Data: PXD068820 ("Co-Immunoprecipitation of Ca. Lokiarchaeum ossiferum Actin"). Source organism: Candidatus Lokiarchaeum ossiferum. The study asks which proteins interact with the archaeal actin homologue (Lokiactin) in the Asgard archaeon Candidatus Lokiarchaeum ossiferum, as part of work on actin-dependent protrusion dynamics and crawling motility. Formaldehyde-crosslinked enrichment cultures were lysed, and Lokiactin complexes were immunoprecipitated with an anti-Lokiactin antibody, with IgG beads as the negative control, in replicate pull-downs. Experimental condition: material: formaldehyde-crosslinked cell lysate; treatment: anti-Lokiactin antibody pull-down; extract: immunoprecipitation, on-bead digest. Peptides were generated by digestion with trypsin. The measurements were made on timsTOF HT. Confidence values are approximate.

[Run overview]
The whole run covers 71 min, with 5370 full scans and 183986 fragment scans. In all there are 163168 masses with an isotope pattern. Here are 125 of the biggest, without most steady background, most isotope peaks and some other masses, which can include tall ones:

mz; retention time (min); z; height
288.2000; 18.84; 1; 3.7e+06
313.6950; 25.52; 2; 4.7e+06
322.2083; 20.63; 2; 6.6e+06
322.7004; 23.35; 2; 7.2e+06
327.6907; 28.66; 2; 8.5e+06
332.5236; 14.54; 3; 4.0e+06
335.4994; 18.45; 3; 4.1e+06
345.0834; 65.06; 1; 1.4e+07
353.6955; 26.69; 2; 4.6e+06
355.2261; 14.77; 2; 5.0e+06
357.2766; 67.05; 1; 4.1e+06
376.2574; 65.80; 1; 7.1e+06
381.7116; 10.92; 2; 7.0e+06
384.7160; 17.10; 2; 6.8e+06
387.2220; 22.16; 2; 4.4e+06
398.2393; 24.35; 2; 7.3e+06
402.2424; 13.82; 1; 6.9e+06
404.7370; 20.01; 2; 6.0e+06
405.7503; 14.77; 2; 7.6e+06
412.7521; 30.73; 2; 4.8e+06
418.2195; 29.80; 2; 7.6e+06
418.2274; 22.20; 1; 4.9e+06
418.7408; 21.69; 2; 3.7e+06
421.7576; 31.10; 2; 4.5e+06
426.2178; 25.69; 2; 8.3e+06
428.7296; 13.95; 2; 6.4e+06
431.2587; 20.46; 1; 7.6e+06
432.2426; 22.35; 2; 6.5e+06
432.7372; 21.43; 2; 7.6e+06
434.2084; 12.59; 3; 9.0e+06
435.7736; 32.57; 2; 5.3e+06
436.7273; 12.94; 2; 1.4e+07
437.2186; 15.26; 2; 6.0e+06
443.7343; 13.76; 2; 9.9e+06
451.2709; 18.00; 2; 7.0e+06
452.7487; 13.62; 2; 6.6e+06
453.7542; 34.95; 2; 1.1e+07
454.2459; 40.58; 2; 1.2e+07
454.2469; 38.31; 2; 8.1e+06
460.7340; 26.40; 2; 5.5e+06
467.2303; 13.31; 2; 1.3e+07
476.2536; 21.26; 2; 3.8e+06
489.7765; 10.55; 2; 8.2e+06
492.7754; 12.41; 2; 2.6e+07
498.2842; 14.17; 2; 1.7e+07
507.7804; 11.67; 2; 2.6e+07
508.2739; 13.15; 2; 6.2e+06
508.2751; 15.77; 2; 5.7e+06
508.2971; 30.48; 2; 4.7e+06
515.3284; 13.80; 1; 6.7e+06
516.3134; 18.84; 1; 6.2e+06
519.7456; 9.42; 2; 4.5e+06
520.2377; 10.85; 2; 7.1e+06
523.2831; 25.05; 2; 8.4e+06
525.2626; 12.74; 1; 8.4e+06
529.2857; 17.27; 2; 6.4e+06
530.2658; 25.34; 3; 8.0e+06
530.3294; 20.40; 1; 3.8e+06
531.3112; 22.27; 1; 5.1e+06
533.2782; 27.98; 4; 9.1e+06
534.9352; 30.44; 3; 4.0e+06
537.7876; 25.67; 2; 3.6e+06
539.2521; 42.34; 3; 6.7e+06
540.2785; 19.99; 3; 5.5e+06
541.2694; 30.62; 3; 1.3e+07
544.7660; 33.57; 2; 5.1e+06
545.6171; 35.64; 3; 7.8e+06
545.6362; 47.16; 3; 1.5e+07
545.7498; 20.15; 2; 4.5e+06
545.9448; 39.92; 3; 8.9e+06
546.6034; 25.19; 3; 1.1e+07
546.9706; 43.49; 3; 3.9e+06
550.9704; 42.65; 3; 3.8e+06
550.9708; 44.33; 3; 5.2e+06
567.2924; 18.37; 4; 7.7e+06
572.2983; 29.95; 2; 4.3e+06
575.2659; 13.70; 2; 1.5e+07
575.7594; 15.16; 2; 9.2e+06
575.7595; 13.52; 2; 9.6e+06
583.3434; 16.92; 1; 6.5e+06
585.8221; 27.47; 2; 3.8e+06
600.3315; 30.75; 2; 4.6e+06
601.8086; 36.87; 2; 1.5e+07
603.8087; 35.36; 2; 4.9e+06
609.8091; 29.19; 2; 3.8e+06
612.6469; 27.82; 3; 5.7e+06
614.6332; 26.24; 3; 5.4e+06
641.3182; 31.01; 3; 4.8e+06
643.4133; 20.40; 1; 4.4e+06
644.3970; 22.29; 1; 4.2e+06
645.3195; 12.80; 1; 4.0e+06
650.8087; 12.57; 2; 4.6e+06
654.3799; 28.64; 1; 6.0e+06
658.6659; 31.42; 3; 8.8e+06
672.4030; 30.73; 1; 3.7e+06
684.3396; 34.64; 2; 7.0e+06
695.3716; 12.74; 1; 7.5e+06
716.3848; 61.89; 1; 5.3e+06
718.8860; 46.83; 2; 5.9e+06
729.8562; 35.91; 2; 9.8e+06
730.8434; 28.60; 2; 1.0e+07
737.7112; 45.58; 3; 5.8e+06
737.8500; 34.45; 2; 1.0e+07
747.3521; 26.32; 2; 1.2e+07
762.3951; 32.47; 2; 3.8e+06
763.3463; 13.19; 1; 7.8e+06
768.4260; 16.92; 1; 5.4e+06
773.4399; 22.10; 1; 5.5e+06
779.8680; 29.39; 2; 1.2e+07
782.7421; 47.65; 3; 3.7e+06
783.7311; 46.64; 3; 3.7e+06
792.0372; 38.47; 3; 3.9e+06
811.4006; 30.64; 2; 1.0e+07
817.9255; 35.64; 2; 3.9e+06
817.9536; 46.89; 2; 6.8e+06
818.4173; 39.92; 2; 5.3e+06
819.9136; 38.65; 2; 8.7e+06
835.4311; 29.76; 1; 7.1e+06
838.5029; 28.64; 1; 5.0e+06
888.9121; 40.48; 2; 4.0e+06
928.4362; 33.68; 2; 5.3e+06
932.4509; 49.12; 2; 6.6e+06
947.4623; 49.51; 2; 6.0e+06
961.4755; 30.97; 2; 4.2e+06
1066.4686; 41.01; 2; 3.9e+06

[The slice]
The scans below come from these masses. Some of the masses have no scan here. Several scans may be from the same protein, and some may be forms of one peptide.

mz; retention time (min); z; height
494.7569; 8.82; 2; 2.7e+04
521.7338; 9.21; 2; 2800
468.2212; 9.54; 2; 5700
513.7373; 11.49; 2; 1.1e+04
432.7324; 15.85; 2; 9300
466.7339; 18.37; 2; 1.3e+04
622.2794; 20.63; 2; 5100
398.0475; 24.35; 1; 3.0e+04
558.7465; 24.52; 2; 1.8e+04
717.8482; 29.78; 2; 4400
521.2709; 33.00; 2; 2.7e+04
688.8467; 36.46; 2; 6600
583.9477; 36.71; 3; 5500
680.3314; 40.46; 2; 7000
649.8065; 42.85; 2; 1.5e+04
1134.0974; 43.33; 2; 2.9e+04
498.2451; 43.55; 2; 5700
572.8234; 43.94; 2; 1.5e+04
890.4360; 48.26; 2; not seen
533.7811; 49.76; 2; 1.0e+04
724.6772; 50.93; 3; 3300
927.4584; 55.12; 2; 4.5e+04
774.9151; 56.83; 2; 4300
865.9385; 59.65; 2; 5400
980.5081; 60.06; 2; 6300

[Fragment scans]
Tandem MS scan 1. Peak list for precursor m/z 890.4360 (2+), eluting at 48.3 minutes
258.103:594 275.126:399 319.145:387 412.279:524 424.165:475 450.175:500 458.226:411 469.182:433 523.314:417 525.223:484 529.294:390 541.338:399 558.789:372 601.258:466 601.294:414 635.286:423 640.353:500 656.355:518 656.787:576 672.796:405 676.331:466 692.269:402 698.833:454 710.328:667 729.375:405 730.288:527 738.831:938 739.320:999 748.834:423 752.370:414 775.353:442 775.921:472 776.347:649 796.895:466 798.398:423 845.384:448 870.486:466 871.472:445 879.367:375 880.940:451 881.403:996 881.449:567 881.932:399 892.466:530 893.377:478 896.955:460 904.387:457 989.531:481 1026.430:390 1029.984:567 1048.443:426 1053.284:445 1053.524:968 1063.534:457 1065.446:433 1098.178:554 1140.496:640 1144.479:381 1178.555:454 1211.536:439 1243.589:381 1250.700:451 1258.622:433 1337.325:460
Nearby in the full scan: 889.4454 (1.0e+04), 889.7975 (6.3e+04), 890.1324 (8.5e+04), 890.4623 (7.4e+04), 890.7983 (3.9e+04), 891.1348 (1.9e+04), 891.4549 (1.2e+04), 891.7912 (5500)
Hits:
  VLAVGEATFDAAEMEAR	0.90
From: PUA domain-containing protein (NEF87_004129, A0ABY6HWE2)
Assigned peaks: 635.286 (y5+), 748.834 (y14++), 775.353 (y15-H2O++), 870.486 (b9-H2O+), 881.932 (parent-NH3++), 1140.496 (y10+), 1211.536 (y11+)

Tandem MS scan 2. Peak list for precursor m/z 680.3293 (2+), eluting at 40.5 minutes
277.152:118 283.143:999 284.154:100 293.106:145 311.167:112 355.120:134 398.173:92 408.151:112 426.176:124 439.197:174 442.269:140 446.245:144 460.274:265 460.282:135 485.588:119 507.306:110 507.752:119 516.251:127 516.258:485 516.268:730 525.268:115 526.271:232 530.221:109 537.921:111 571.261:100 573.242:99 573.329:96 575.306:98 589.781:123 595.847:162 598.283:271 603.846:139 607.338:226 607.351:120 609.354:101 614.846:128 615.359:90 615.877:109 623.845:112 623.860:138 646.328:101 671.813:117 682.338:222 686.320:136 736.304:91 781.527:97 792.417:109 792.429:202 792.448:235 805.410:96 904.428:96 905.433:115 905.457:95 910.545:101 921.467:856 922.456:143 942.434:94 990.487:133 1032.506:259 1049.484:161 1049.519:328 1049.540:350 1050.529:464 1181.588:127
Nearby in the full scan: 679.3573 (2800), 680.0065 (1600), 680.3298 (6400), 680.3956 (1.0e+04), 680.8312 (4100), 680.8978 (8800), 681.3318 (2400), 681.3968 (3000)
Hits:
  FYQENAFLEAK	0.99
From: ubiquitinyl hydrolase 1 (NEF87_002850, A0ABY6HT25)
Assigned peaks: 283.143 (a2+), 439.197 (b3+), 442.269 (y4-H2O+), 460.274 (y4+), 516.258 (y9-H2O++), 525.268 (y9++), 598.283 (y10-NH3++), 607.351 (y5+), 671.813 (parent-NH3++), 736.304 (b6-NH3+), 792.429 (y7+), 904.428 (y8-NH3+), 921.467 (y8+), 1032.506 (y9-NH3+), 1049.519 (y9+)

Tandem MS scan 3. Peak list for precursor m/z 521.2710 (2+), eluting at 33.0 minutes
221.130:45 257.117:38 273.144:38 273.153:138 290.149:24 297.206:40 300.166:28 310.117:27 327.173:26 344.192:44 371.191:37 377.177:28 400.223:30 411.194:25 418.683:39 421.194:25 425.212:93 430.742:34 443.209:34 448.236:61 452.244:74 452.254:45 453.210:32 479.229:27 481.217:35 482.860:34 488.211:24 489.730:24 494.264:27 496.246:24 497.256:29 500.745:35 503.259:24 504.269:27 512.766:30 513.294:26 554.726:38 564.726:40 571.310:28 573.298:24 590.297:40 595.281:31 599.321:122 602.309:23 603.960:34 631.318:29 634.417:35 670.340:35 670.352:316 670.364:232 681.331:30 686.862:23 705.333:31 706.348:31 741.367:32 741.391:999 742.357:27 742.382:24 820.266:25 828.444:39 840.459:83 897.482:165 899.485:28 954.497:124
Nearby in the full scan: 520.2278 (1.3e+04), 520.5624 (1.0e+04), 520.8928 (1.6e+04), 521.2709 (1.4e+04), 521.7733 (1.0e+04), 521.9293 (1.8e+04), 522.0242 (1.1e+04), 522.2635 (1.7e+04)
Hits:
  SGGVAAFYAAK	0.99
From: ATP-binding protein (NEF87_004730, A0ABY6HY34)
Assigned peaks: 290.149 (int(AAF)), 300.166 (y5++), 327.173 (y6-NH3++), 425.212 (b6-H2O+), 452.254 (y4+), 453.210 (int(AAFY)), 512.766 (parent-NH3++), 590.297 (b7+), 599.321 (y5+), 670.352 (y6+), 741.391 (y7+), 840.459 (y8+), 897.482 (y9+), 954.497 (y10+)

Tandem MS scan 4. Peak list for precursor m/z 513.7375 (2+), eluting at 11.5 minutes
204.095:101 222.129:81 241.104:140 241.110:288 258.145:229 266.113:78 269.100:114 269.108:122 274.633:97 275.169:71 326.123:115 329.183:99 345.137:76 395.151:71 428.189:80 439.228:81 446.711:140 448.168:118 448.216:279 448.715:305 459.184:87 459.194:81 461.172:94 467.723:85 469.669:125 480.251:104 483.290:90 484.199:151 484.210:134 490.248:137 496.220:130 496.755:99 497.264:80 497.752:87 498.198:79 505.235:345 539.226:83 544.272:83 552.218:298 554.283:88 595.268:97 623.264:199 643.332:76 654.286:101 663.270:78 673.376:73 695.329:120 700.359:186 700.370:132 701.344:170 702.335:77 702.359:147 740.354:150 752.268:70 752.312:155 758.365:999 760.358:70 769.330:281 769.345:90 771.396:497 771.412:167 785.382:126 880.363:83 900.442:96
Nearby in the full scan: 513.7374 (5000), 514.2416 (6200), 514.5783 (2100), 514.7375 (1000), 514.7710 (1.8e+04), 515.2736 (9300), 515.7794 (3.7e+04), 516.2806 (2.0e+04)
Hits:
  MHGPEAEQK	0.99
From: ATP-binding protein (NEF87_004730, A0ABY6HY34)
Assigned peaks: 241.110 (a2+), 258.145 (y2-NH3+), 269.108 (b2+), 275.169 (y2+), 326.123 (b3+), 448.216 (y8++), 448.715 (y8++ isotope), 552.218 (b5+), 595.268 (a6+), 623.264 (b6+), 701.344 (y6+), 740.354 (y7-H2O+), 752.312 (b7+), 758.365 (y7+), 880.363 (b8+)

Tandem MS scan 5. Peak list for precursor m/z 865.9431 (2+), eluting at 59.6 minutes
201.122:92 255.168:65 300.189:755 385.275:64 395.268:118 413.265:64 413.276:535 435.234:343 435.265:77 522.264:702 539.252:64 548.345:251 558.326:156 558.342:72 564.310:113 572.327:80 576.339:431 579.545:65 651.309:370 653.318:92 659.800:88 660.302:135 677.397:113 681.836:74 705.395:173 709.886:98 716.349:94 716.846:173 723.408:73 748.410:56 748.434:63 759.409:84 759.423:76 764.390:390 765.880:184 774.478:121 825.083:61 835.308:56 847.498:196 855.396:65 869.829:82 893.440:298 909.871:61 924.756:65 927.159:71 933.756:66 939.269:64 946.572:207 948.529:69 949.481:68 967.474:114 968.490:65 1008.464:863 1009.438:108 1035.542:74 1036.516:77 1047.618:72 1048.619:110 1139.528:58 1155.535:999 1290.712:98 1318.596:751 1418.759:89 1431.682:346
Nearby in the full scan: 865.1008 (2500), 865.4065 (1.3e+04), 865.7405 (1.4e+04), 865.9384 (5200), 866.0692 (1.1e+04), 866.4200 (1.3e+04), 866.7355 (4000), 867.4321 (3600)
Hits:
  SIVLYFDELESPYR	0.99
From: ATP-binding protein (NEF87_004730, A0ABY6HY34)
Assigned peaks: 201.122 (b2+), 300.189 (b3+), 395.268 (b4-H2O+), 413.276 (b4+), 435.234 (y3+), 522.264 (y4+), 539.252 (int(LYFD)), 548.345 (a5+), 558.326 (b5-H2O+), 576.339 (b5+), 651.309 (y5+), 659.800 (y10++), 660.302 (y10++ isotope), 705.395 (b6-H2O+), 716.349 (y11++), 723.408 (b6+), 764.390 (y6+), 765.880 (y12++), 893.440 (y7+), 949.481 (b8-H2O+), 967.474 (b8+), 1008.464 (y8+), 1155.535 (y9+), 1318.596 (y10+), 1431.682 (y11+)

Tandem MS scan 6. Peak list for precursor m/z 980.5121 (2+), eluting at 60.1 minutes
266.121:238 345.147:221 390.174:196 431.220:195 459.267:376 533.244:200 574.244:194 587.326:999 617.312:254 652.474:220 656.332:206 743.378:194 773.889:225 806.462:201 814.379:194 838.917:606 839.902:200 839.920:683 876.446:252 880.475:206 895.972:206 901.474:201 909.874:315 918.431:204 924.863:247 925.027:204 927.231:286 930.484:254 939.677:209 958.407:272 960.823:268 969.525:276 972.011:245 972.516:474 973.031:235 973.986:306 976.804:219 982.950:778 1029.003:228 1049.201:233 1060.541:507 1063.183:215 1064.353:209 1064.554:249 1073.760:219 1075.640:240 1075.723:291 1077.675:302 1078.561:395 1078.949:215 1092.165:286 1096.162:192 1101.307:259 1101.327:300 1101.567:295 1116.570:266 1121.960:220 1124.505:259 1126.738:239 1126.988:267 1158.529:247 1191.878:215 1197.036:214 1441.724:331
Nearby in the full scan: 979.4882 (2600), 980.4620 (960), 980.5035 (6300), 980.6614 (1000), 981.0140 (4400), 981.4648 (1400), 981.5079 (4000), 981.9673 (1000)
Hits:
  LGIFGGQDLEETIQNGIR	0.90
From: ATP-binding protein (NEF87_004730, A0ABY6HY34)
Assigned peaks: 459.267 (y4+), 587.326 (y5+), 656.332 (b7-NH3+), 838.917 (y15++), 901.474 (b9+)

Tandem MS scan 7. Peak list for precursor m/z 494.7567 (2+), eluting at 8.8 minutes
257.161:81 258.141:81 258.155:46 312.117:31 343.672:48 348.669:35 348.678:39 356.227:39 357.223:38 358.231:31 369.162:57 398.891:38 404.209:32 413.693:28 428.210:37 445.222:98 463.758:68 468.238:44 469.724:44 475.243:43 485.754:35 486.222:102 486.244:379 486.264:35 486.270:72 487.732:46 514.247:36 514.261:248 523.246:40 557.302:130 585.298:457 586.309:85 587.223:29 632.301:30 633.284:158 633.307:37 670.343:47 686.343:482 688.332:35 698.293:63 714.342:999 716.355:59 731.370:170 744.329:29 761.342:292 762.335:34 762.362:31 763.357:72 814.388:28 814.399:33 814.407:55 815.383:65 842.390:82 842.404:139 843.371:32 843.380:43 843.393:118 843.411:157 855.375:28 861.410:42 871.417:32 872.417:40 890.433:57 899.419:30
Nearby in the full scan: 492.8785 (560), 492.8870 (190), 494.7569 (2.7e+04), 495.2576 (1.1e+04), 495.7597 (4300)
Hits:
  VREEAEQK	0.98
From: ubiquitinyl hydrolase 1 (NEF87_002850, A0ABY6HT25)
Assigned peaks: 257.161 (y2-H2O+), 258.141 (y2-NH3+), 348.669 (b6-H2O++), 357.223 (a3+), 404.209 (y3+), 445.222 (y7++), 475.243 (y4+), 485.754 (parent-H2O++), 486.244 (parent-NH3++), 486.264 (a4+), 514.261 (b4+), 557.302 (a5+), 585.298 (b5+), 686.343 (a6+), 714.342 (b6+), 814.407 (a7+), 842.404 (b7+), 871.417 (y7-H2O+), 872.417 (y7-NH3+)

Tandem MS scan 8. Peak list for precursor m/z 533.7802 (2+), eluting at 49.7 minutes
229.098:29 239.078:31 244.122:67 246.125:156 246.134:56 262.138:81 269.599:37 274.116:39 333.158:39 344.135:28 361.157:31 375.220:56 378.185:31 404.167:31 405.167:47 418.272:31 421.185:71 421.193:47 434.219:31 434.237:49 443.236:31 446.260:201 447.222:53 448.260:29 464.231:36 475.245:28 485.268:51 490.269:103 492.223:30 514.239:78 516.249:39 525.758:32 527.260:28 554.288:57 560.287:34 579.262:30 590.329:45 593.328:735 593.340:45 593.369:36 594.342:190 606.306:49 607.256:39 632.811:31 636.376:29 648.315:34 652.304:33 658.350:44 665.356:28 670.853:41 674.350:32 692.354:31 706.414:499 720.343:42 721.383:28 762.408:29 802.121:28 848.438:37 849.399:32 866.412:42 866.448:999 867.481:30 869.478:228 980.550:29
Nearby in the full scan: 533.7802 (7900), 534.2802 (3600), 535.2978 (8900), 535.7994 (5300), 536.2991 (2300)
Hits:
  SLC(cam)IFALDK	0.99
From: ATP-binding protein (NEF87_004730, A0ABY6HY34)
Assigned peaks: 262.138 (y2+), 333.158 (a3+), 361.157 (b3+), 375.220 (y3+), 421.193 (int(C(cam)IF)), 446.260 (y4+), 447.222 (int(FALD)), 490.269 (y8++), 593.328 (y5+), 692.354 (b6+), 706.414 (y6+), 848.438 (y7-H2O+), 866.448 (y7+)

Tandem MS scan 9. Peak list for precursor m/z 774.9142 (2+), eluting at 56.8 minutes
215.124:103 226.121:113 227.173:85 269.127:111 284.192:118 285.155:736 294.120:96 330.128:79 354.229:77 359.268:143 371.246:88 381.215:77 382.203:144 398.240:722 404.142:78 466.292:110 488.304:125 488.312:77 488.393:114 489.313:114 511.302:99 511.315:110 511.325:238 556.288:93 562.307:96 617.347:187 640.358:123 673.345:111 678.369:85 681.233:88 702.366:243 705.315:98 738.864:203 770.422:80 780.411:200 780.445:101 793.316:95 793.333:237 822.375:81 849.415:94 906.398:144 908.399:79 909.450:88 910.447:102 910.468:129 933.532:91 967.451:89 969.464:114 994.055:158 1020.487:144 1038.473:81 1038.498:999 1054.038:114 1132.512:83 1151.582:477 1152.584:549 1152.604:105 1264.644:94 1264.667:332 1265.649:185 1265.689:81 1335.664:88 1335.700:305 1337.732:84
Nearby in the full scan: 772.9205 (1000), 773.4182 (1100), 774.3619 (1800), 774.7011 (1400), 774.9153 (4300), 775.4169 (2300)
Hits:
  NVALIEEYEEIVK	0.99
From: ubiquitinyl hydrolase 1 (NEF87_002850, A0ABY6HT25)
Assigned peaks: 227.173 (int(LI)), 285.155 (b3+), 359.268 (y3+), 381.215 (b4-NH3+), 382.203 (y6-NH3++), 398.240 (b4+), 488.304 (y4+), 511.325 (b5+), 617.347 (y5+), 640.358 (b6+), 780.411 (y6+), 909.450 (y7+), 910.447 (y7+ isotope), 1020.487 (y8-H2O+), 1038.498 (y8+), 1151.582 (y9+), 1152.584 (y9+ isotope), 1264.667 (y10+), 1335.700 (y11+)

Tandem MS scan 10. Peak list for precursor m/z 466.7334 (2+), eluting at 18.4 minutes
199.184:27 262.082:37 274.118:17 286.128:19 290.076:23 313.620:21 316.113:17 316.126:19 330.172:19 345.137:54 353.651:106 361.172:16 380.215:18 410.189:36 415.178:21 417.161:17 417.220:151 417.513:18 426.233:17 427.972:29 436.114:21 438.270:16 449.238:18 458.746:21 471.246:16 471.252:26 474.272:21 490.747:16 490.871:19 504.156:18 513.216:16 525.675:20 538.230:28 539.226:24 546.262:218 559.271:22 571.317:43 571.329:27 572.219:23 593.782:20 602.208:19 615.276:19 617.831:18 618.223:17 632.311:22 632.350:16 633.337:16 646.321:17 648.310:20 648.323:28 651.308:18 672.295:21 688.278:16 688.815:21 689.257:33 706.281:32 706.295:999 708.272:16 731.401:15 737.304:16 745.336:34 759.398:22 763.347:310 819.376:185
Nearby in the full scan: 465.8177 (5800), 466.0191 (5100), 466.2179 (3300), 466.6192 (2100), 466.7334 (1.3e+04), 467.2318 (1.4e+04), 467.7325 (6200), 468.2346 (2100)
Hits:
  LIC(cam)ENAGR	0.75
  another sequence or form	0.25
From: ATP-binding protein (NEF87_004730, A0ABY6HY34), if the peptide is right
Assigned peaks: 199.184 (a2+), 345.137 (y6-NH3++), 353.651 (y6++), 410.189 (y7++), 417.220 (y4+), 546.262 (y5+), 688.278 (y6-H2O+), 706.295 (y6+), 819.376 (y7+)

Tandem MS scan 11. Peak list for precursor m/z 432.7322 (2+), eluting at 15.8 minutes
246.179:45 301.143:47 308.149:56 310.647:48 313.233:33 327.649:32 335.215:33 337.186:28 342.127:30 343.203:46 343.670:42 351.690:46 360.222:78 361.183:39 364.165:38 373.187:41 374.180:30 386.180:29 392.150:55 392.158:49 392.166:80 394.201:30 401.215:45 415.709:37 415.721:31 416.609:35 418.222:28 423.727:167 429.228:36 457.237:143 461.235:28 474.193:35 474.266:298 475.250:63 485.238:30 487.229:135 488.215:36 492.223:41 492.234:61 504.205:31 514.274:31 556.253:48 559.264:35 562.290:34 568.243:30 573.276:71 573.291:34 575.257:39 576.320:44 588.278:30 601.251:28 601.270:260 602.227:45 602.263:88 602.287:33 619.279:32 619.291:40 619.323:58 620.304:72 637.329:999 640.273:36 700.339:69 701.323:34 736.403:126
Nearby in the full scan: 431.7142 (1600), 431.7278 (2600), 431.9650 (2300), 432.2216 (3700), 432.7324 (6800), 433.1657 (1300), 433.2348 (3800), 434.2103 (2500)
Hits:
  QVYNNVK	0.99
From: ATP-binding protein (NEF87_004730, A0ABY6HY34)
Assigned peaks: 246.179 (y2+), 343.203 (y3-NH3+), 360.222 (y3+), 373.187 (b3-H2O+), 392.158 (int(YNN)), 423.727 (parent-H2O++), 457.237 (y4-NH3+), 474.266 (y4+), 487.229 (b4-H2O+), 488.215 (b4-NH3+), 601.270 (b5-H2O+), 602.263 (b5-NH3+), 619.279 (b5+), 620.304 (y5-NH3+), 637.329 (y5+), 700.339 (b6-H2O+), 701.323 (b6-NH3+), 736.403 (y6+)

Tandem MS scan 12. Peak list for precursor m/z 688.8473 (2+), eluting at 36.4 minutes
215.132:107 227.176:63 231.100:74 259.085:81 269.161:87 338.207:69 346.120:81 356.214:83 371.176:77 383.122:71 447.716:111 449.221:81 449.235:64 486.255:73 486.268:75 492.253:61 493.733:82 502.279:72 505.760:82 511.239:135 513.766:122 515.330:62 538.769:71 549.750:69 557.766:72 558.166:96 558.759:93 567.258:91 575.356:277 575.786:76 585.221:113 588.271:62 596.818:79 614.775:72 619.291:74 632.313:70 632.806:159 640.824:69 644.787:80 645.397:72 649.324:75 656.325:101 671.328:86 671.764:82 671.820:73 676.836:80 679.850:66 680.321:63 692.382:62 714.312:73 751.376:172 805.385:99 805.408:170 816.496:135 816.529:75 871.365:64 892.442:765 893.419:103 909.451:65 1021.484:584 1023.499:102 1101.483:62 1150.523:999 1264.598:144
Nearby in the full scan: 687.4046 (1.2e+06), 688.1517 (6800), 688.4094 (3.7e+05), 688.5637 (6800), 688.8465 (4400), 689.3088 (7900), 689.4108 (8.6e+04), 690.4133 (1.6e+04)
Hits:
  ILEESDDSSLIR	0.99
From: ubiquitinyl hydrolase 1 (NEF87_002850, A0ABY6HT25)
Assigned peaks: 227.176 (b2+), 338.207 (b3-H2O+), 356.214 (b3+), 511.239 (y9++), 567.258 (y10-NH3++), 575.356 (y5+), 632.313 (y11++), 679.850 (parent-H2O++), 805.408 (y7+), 871.365 (b8-H2O+), 892.442 (y8+), 1021.484 (y9+), 1150.523 (y10+)

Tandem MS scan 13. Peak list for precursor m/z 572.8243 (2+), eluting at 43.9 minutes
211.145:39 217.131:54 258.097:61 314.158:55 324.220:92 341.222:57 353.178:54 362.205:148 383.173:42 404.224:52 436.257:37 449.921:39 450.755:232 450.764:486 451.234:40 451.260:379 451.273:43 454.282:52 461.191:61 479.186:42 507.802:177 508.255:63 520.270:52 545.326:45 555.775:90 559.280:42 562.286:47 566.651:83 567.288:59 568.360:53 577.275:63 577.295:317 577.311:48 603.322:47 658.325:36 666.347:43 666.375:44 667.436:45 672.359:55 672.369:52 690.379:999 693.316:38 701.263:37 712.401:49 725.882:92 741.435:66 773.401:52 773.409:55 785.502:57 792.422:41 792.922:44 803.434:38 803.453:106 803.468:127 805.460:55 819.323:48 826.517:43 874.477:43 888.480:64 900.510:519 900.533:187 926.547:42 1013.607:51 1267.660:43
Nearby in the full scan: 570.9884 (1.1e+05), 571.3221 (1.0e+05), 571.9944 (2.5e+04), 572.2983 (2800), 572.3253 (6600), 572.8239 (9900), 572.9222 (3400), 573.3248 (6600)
Hits:
  MLPILGSAGTGK	0.99
From: ATP-binding protein (NEF87_004730, A0ABY6HY34)
Assigned peaks: 211.145 (int(LP)), 362.205 (y4+), 450.764 (y10++), 520.270 (y6+), 559.280 (y7-H2O+), 568.360 (b5+), 577.295 (y7+), 672.369 (y8-H2O+), 690.379 (y8+), 712.401 (b7+), 803.468 (y9+), 900.510 (y10+), 1013.607 (y11+)

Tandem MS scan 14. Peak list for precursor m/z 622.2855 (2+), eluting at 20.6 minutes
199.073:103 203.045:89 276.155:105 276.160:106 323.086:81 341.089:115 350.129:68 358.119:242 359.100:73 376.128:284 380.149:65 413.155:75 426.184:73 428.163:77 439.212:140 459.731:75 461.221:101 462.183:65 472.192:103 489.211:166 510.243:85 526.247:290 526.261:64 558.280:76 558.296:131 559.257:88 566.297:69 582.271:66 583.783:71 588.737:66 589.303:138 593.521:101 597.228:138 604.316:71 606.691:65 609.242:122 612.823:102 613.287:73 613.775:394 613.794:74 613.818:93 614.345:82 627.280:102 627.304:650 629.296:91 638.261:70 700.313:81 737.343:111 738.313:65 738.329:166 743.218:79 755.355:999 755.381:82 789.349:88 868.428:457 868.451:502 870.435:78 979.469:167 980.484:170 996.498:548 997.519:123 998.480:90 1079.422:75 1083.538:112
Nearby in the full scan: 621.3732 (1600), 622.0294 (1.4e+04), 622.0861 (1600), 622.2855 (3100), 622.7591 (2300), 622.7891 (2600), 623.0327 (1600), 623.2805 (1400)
Hits:
  C(cam)SQIQTSYEK	0.99
From: ubiquitinyl hydrolase 1 (NEF87_002850, A0ABY6HT25)
Assigned peaks: 276.155 (y2+), 358.119 (b3-H2O+), 359.100 (b3-NH3+), 376.128 (b3+), 439.212 (y3+), 472.192 (b4-NH3+), 489.211 (b4+), 526.247 (y4+), 613.287 (parent-H2O++), 613.775 (parent-NH3++), 613.794 (parent-H2O++ isotope), 627.304 (y5+), 700.313 (b6-H2O+), 737.343 (y6-H2O+), 738.329 (y6-NH3+), 755.355 (y6+), 868.451 (y7+), 979.469 (y8-NH3+), 996.498 (y8+), 1083.538 (y9+)

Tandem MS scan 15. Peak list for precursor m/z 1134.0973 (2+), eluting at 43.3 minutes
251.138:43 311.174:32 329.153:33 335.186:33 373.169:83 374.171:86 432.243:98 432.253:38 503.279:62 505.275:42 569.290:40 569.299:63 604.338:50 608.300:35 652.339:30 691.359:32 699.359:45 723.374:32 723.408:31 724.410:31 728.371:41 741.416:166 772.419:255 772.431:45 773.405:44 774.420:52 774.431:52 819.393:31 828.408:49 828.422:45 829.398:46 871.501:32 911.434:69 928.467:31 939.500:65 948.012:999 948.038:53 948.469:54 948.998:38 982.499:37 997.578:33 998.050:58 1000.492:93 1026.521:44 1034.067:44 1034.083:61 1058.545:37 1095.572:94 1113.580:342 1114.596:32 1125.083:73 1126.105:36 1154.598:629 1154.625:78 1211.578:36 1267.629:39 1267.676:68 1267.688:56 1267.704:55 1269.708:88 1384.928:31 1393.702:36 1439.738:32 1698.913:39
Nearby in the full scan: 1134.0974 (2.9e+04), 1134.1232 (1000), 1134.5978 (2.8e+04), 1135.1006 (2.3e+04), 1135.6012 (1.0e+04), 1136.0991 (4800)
Hits:
  SDAVPVGTTTAIPDAVPATAPSTK	0.90
From: ATP-binding protein (NEF87_004730, A0ABY6HY34)
Assigned peaks: 335.186 (y3+), 373.169 (b4+), 432.243 (y4+), 503.279 (y5+), 569.290 (b6+), 604.338 (y6+), 608.300 (b7-H2O+), 772.419 (y8+), 828.408 (b9+), 871.501 (y9+), 911.434 (b10-H2O+), 939.500 (y20-NH3++), 948.012 (y20++), 982.499 (b11-H2O+), 1000.492 (b11+), 1095.572 (b12-H2O+), 1113.580 (b12+), 1125.083 (parent-H2O++), 1154.598 (y12+), 1267.688 (y13+), 1698.913 (y18+)

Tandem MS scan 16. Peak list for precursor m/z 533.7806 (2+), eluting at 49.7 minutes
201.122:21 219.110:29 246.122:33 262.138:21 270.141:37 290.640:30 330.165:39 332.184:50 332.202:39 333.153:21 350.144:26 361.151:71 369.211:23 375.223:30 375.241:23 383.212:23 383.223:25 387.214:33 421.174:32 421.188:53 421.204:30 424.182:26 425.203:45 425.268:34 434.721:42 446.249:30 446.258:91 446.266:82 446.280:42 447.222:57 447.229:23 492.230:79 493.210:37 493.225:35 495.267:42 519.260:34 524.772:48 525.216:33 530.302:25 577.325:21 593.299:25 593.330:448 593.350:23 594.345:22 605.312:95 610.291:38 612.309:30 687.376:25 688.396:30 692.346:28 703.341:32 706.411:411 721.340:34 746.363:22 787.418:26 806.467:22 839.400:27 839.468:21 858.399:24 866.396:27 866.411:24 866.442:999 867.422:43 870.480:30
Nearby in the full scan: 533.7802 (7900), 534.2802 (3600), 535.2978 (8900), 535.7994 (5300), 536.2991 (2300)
The same precursor as scan 8 and at about the same time. Shared peaks include scan 8's b3+, b6+, y2+, y3+, y4+, y5+, y6+ and y7+.
Hits:
  SLC(cam)IFALDK	0.99
From: ATP-binding protein (NEF87_004730, A0ABY6HY34)
Assigned peaks: 201.122 (b2+), 219.110 (int(FA)), 262.138 (y2+), 333.153 (a3+), 361.151 (b3+), 375.223 (y3+), 421.188 (int(C(cam)IF)), 446.258 (y4+), 447.222 (int(FALD)), 492.230 (int(C(cam)IFA)), 524.772 (parent-H2O++), 593.330 (y5+), 688.396 (y6-H2O+), 692.346 (b6+), 706.411 (y6+), 787.418 (b7-H2O+), 866.442 (y7+)

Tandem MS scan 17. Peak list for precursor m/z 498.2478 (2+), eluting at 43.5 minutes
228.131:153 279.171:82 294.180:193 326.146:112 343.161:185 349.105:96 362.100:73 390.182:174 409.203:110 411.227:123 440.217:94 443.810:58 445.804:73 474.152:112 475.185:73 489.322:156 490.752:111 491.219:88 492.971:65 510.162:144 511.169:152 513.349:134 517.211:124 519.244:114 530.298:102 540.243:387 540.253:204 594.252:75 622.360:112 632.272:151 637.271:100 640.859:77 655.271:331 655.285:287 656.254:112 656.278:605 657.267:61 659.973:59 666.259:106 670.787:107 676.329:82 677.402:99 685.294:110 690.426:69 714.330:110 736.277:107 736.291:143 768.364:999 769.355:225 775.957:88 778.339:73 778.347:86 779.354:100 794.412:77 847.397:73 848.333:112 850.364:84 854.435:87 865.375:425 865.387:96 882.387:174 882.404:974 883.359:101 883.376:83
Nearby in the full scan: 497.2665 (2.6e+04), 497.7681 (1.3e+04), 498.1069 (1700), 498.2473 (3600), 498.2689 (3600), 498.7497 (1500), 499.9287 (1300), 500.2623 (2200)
Hits:
  INIDMDFK	0.99
From: ATP-binding protein (NEF87_004730, A0ABY6HY34)
Assigned peaks: 228.131 (b2+), 294.180 (y2+), 343.161 (int(NID)), 362.100 (int(DMD)), 409.203 (y3+), 475.185 (int(IDMD)), 540.253 (y4+), 637.271 (y5-H2O+), 655.271 (y5+), 685.294 (b6-NH3+), 768.364 (y6+), 865.375 (y7-NH3+), 882.404 (y7+)

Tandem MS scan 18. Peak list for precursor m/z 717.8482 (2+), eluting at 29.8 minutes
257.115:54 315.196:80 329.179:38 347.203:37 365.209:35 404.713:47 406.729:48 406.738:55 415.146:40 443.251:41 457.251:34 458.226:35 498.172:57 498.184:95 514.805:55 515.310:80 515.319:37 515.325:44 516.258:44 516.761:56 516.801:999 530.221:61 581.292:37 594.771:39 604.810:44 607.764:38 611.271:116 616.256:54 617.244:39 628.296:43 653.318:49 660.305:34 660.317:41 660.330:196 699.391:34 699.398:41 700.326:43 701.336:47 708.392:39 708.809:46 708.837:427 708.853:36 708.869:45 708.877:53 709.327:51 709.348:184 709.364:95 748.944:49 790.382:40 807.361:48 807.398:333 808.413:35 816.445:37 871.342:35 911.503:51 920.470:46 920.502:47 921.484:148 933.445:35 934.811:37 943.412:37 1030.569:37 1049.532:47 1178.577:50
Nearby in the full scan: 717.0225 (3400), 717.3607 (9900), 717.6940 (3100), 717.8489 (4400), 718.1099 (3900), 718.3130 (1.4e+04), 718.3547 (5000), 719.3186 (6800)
Hits:
  QQEEIFNAQEAK	0.90
From: ubiquitinyl hydrolase 1 (NEF87_002850, A0ABY6HT25)
Assigned peaks: 329.179 (y3-H2O+), 458.226 (y4-NH3+), 498.184 (b4-NH3+), 516.258 (y9-H2O++), 516.761 (y9-NH3++), 611.271 (b5-NH3+), 628.296 (b5+), 660.330 (y6+), 708.837 (parent-H2O++), 709.327 (parent-NH3++), 790.382 (y7-NH3+), 807.398 (y7+), 920.470 (y8+), 943.412 (b8-NH3+), 1049.532 (y9+), 1178.577 (y10+)

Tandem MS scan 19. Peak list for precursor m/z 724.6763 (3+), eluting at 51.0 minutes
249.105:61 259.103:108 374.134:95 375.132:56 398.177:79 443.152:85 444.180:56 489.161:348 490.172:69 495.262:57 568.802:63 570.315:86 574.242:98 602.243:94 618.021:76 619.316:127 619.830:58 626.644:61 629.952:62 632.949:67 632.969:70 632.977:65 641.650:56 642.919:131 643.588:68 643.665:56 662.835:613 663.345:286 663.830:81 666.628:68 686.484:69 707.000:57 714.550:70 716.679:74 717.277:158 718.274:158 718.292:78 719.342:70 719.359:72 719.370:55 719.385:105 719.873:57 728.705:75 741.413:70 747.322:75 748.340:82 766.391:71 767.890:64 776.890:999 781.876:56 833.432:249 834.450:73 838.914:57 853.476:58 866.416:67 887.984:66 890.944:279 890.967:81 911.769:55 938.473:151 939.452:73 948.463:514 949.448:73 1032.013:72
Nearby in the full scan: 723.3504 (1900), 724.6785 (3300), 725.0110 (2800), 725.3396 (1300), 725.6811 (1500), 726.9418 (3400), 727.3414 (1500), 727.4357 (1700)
Hits:
  EFDDIDISTFKEEELDVK	0.99
From: ubiquitinyl hydrolase 1 (NEF87_002850, A0ABY6HT25)
Assigned peaks: 259.103 (b2-H2O+), 374.134 (b3-H2O+), 489.161 (b4-H2O+), 495.262 (y8++), 568.802 (y9++), 602.243 (b5-H2O+), 619.316 (y10++), 662.835 (y11++), 717.277 (b6-H2O+), 719.370 (y12++), 719.873 (y12++ isotope), 767.890 (y13-H2O++), 776.890 (y13++), 833.432 (y14++), 890.944 (y15++), 939.452 (y16-H2O++), 948.463 (y16++)

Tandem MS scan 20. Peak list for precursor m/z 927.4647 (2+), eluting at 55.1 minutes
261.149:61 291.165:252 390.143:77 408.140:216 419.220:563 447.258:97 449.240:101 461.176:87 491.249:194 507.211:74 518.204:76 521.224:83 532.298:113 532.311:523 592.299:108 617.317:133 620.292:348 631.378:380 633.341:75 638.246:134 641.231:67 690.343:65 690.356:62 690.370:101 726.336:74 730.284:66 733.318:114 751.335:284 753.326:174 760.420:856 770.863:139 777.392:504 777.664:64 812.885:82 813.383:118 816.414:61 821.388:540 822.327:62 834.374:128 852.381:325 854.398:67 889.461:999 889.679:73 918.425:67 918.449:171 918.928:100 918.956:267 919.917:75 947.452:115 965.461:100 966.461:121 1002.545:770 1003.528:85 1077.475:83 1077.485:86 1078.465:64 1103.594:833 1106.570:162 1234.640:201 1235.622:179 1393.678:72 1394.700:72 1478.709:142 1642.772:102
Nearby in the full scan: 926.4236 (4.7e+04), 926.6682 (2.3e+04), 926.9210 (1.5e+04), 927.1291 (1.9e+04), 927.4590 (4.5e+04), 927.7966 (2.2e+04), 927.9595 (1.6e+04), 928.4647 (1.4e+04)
Hits:
  IVYDEMTLEEVIQSGK	0.99
From: ATP-binding protein (NEF87_004730, A0ABY6HY34)
Assigned peaks: 291.165 (y3+), 408.140 (int(YDE)), 419.220 (y4+), 491.249 (b4+), 507.211 (int(VYDE)), 532.311 (y5+), 592.299 (a5+), 620.292 (b5+), 631.378 (y6+), 733.318 (b6-H2O+), 751.335 (b6+), 760.420 (y7+), 821.388 (y14++), 834.374 (b7-H2O+), 852.381 (b7+), 889.461 (y8+), 918.449 (parent-H2O++), 918.956 (parent-NH3++), 947.452 (b8-H2O+), 965.461 (b8+), 966.461 (b8+ isotope), 1002.545 (y9+), 1103.594 (y10+), 1234.640 (y11+), 1478.709 (y13+)

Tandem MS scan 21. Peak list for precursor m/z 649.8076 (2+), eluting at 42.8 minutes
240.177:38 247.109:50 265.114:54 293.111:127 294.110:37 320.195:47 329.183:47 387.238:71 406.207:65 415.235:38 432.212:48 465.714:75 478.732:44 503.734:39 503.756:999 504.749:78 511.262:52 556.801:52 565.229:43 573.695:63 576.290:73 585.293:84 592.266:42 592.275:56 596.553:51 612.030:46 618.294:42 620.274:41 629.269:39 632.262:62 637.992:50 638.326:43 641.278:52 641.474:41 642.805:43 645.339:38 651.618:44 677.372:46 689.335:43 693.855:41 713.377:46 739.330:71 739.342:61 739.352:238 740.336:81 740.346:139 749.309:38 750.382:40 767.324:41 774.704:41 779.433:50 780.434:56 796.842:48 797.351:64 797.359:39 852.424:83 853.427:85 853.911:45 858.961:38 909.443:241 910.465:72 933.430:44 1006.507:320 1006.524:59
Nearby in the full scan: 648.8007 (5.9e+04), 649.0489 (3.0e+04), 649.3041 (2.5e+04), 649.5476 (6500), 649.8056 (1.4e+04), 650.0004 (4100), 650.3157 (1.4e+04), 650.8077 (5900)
Hits:
  EYPGIFADC(cam)VK	0.99
From: ATP-binding protein (NEF87_004730, A0ABY6HY34)
Assigned peaks: 265.114 (a2+), 293.111 (b2+), 406.207 (y3+), 415.235 (int(PGIF)), 503.756 (y9++), 576.290 (y10-H2O++), 585.293 (y10++), 592.275 (y5+), 689.335 (b6-H2O+), 739.342 (y6+), 852.424 (y7+), 853.427 (y7+ isotope), 909.443 (y8+), 1006.507 (y9+)

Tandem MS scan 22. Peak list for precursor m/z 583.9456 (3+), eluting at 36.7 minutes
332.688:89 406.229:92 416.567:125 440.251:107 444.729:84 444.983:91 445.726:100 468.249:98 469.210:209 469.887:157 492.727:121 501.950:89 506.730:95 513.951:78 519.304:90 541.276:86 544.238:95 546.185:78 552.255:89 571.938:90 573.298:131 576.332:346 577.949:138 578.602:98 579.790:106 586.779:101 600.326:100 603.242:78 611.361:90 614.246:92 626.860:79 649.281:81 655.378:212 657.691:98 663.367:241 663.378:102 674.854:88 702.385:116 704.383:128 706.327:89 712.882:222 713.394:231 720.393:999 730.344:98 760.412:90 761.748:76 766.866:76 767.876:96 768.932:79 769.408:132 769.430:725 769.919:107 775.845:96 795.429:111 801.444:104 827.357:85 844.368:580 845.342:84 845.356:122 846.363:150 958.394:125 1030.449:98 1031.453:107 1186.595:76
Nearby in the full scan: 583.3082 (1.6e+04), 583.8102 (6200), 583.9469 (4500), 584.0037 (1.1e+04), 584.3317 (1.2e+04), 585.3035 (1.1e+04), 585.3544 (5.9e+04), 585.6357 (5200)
Hits:
  KNELDEDWGSGITSAK	0.90
From: ubiquitinyl hydrolase 1 (NEF87_002850, A0ABY6HT25)
Assigned peaks: 406.229 (y4+), 444.729 (y9-H2O++), 468.249 (b4-NH3+), 544.238 (b9++), 546.185 (int(DEDW)), 576.332 (y6+), 577.949 (parent-H2O+++), 663.367 (y7+), 702.385 (y8-H2O+), 720.393 (y8+), 844.368 (b7+), 1030.449 (b8+), 1031.453 (b8+ isotope)

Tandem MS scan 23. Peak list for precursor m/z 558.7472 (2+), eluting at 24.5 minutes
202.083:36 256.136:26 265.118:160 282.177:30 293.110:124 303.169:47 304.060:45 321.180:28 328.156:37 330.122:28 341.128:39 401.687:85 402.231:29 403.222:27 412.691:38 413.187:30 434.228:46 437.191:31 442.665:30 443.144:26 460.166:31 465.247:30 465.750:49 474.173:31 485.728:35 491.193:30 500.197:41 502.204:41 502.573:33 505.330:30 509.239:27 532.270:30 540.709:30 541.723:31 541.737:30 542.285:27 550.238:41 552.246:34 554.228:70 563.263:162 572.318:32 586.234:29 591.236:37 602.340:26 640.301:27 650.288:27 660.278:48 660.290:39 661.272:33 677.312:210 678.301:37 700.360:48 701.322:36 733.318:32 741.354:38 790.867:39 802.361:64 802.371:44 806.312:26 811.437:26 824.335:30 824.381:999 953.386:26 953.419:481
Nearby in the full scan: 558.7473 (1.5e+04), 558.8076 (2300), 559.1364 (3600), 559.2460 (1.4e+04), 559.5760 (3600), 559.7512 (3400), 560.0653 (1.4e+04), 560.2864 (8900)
Hits:
  YEFNEESAK	0.99
From: ATP-binding protein (NEF87_004730, A0ABY6HY34)
Assigned peaks: 265.118 (a2+), 293.110 (b2+), 412.691 (y7++), 434.228 (y4+), 460.166 (int(NEES)), 550.238 (parent-NH3++), 554.228 (b4+), 563.263 (y5+), 660.278 (y6-NH3+), 677.312 (y6+), 824.381 (y7+), 953.419 (y8+)

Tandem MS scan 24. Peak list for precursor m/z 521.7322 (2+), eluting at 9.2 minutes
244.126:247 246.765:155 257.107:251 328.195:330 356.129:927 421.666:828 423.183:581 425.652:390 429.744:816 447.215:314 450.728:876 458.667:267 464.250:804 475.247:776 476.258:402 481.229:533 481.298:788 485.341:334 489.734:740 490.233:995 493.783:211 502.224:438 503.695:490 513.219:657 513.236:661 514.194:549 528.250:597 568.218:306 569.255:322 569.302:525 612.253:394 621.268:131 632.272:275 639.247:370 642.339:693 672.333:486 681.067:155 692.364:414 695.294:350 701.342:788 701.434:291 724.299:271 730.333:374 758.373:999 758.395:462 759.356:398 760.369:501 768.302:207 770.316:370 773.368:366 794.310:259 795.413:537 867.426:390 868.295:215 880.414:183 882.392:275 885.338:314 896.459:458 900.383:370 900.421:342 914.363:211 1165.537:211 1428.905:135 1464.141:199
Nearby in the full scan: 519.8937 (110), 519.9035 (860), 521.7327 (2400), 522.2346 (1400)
Relative to scan 4, this peptide measures about 15.99 Da heavier. Recurring here: scan 4's y6+ and y7+. Shifted by that mass: that scan's b5+ to 568.218, b6+ to 639.247, b7+ to 768.302.
Hits:
  M(ox)HGPEAEQK	0.95
From: ATP-binding protein (NEF87_004730, A0ABY6HY34)
Assigned peaks: 257.107 (a2+), 475.247 (y4+), 489.734 (parent-CH4SO++), 513.219 (parent-NH3++), 568.218 (b5+), 639.247 (b6+), 701.342 (y6+), 758.373 (y7+), 768.302 (b7+)

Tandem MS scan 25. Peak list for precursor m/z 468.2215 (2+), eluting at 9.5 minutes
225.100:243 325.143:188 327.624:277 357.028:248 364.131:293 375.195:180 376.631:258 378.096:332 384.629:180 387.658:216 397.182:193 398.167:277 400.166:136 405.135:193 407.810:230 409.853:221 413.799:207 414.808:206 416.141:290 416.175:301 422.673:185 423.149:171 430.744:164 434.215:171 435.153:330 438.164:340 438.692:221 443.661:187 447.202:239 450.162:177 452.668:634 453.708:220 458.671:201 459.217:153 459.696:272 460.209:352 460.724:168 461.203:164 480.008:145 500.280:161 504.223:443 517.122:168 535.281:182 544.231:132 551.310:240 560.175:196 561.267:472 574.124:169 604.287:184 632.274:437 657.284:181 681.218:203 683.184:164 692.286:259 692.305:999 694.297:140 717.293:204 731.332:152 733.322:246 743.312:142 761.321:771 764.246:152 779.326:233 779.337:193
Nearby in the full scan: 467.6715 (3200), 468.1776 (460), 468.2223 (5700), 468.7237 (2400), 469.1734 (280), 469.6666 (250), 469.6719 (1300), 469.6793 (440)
Hits:
  SRMEQER	0.70
  another sequence or form	0.30
From: ATP-binding protein (NEF87_004730, A0ABY6HY34), if the peptide is right
Assigned peaks: 459.217 (parent-H2O++), 504.223 (b4+), 544.231 (y4-NH3+), 561.267 (y4+), 604.287 (a5+), 632.274 (b5+), 692.305 (y5+), 743.312 (b6-H2O+), 761.321 (b6+)

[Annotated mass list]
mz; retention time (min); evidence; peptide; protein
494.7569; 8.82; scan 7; VREEAEQK; ubiquitinyl hydrolase 1 (A0ABY6HT25)
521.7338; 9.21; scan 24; M(ox)HGPEAEQK; ATP-binding protein (A0ABY6HY34)
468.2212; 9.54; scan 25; SRMEQER (uncertain); ATP-binding protein (A0ABY6HY34), if the peptide is right
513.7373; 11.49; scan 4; MHGPEAEQK; ATP-binding protein (A0ABY6HY34)
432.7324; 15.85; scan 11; QVYNNVK; ATP-binding protein (A0ABY6HY34)
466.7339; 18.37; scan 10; LIC(cam)ENAGR (uncertain); ATP-binding protein (A0ABY6HY34), if the peptide is right
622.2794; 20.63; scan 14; C(cam)SQIQTSYEK; ubiquitinyl hydrolase 1 (A0ABY6HT25)
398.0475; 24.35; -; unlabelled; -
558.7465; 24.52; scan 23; YEFNEESAK; ATP-binding protein (A0ABY6HY34)
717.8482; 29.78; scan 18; QQEEIFNAQEAK; ubiquitinyl hydrolase 1 (A0ABY6HT25)
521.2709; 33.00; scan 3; SGGVAAFYAAK; ATP-binding protein (A0ABY6HY34)
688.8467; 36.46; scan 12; ILEESDDSSLIR; ubiquitinyl hydrolase 1 (A0ABY6HT25)
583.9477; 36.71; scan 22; KNELDEDWGSGITSAK; ubiquitinyl hydrolase 1 (A0ABY6HT25)
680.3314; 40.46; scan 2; FYQENAFLEAK; ubiquitinyl hydrolase 1 (A0ABY6HT25)
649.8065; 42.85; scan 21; EYPGIFADC(cam)VK; ATP-binding protein (A0ABY6HY34)
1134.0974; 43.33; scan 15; SDAVPVGTTTAIPDAVPATAPSTK; ATP-binding protein (A0ABY6HY34)
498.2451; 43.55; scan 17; INIDMDFK; ATP-binding protein (A0ABY6HY34)
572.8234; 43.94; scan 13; MLPILGSAGTGK; ATP-binding protein (A0ABY6HY34)
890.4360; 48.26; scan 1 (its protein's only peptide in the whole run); VLAVGEATFDAAEMEAR; PUA domain-containing protein (A0ABY6HWE2) (rests on one peptide)
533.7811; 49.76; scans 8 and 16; SLC(cam)IFALDK; ATP-binding protein (A0ABY6HY34)
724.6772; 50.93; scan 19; EFDDIDISTFKEEELDVK; ubiquitinyl hydrolase 1 (A0ABY6HT25)
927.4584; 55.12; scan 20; IVYDEMTLEEVIQSGK; ATP-binding protein (A0ABY6HY34)
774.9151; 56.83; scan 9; NVALIEEYEEIVK; ubiquitinyl hydrolase 1 (A0ABY6HT25)
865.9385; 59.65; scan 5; SIVLYFDELESPYR; ATP-binding protein (A0ABY6HY34)
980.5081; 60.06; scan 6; LGIFGGQDLEETIQNGIR; ATP-binding protein (A0ABY6HY34)

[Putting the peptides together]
- Scans 2, 7, 9, 12, 14, 18, 19 and 22: 8 peptides of ubiquitinyl hydrolase 1 (NEF87_002850, A0ABY6HT25). These scans cover residues 156-168, 186-206, 215-226, 237-248, 271-286, 569-576 and 783-800 of its 867 residues.
- Scans 3, 4, 5, 6, 8, 11, 13, 15, 16, 17, 20, 21, 23 and 24: 12 peptides of ATP-binding protein (NEF87_004730, A0ABY6HY34). These scans cover residues 66-77, 159-196, 245-267, 274-280, 379-418, 464-471, 505-515 and 556-564 of its 626 residues. Scans 10 and 25 may belong here too.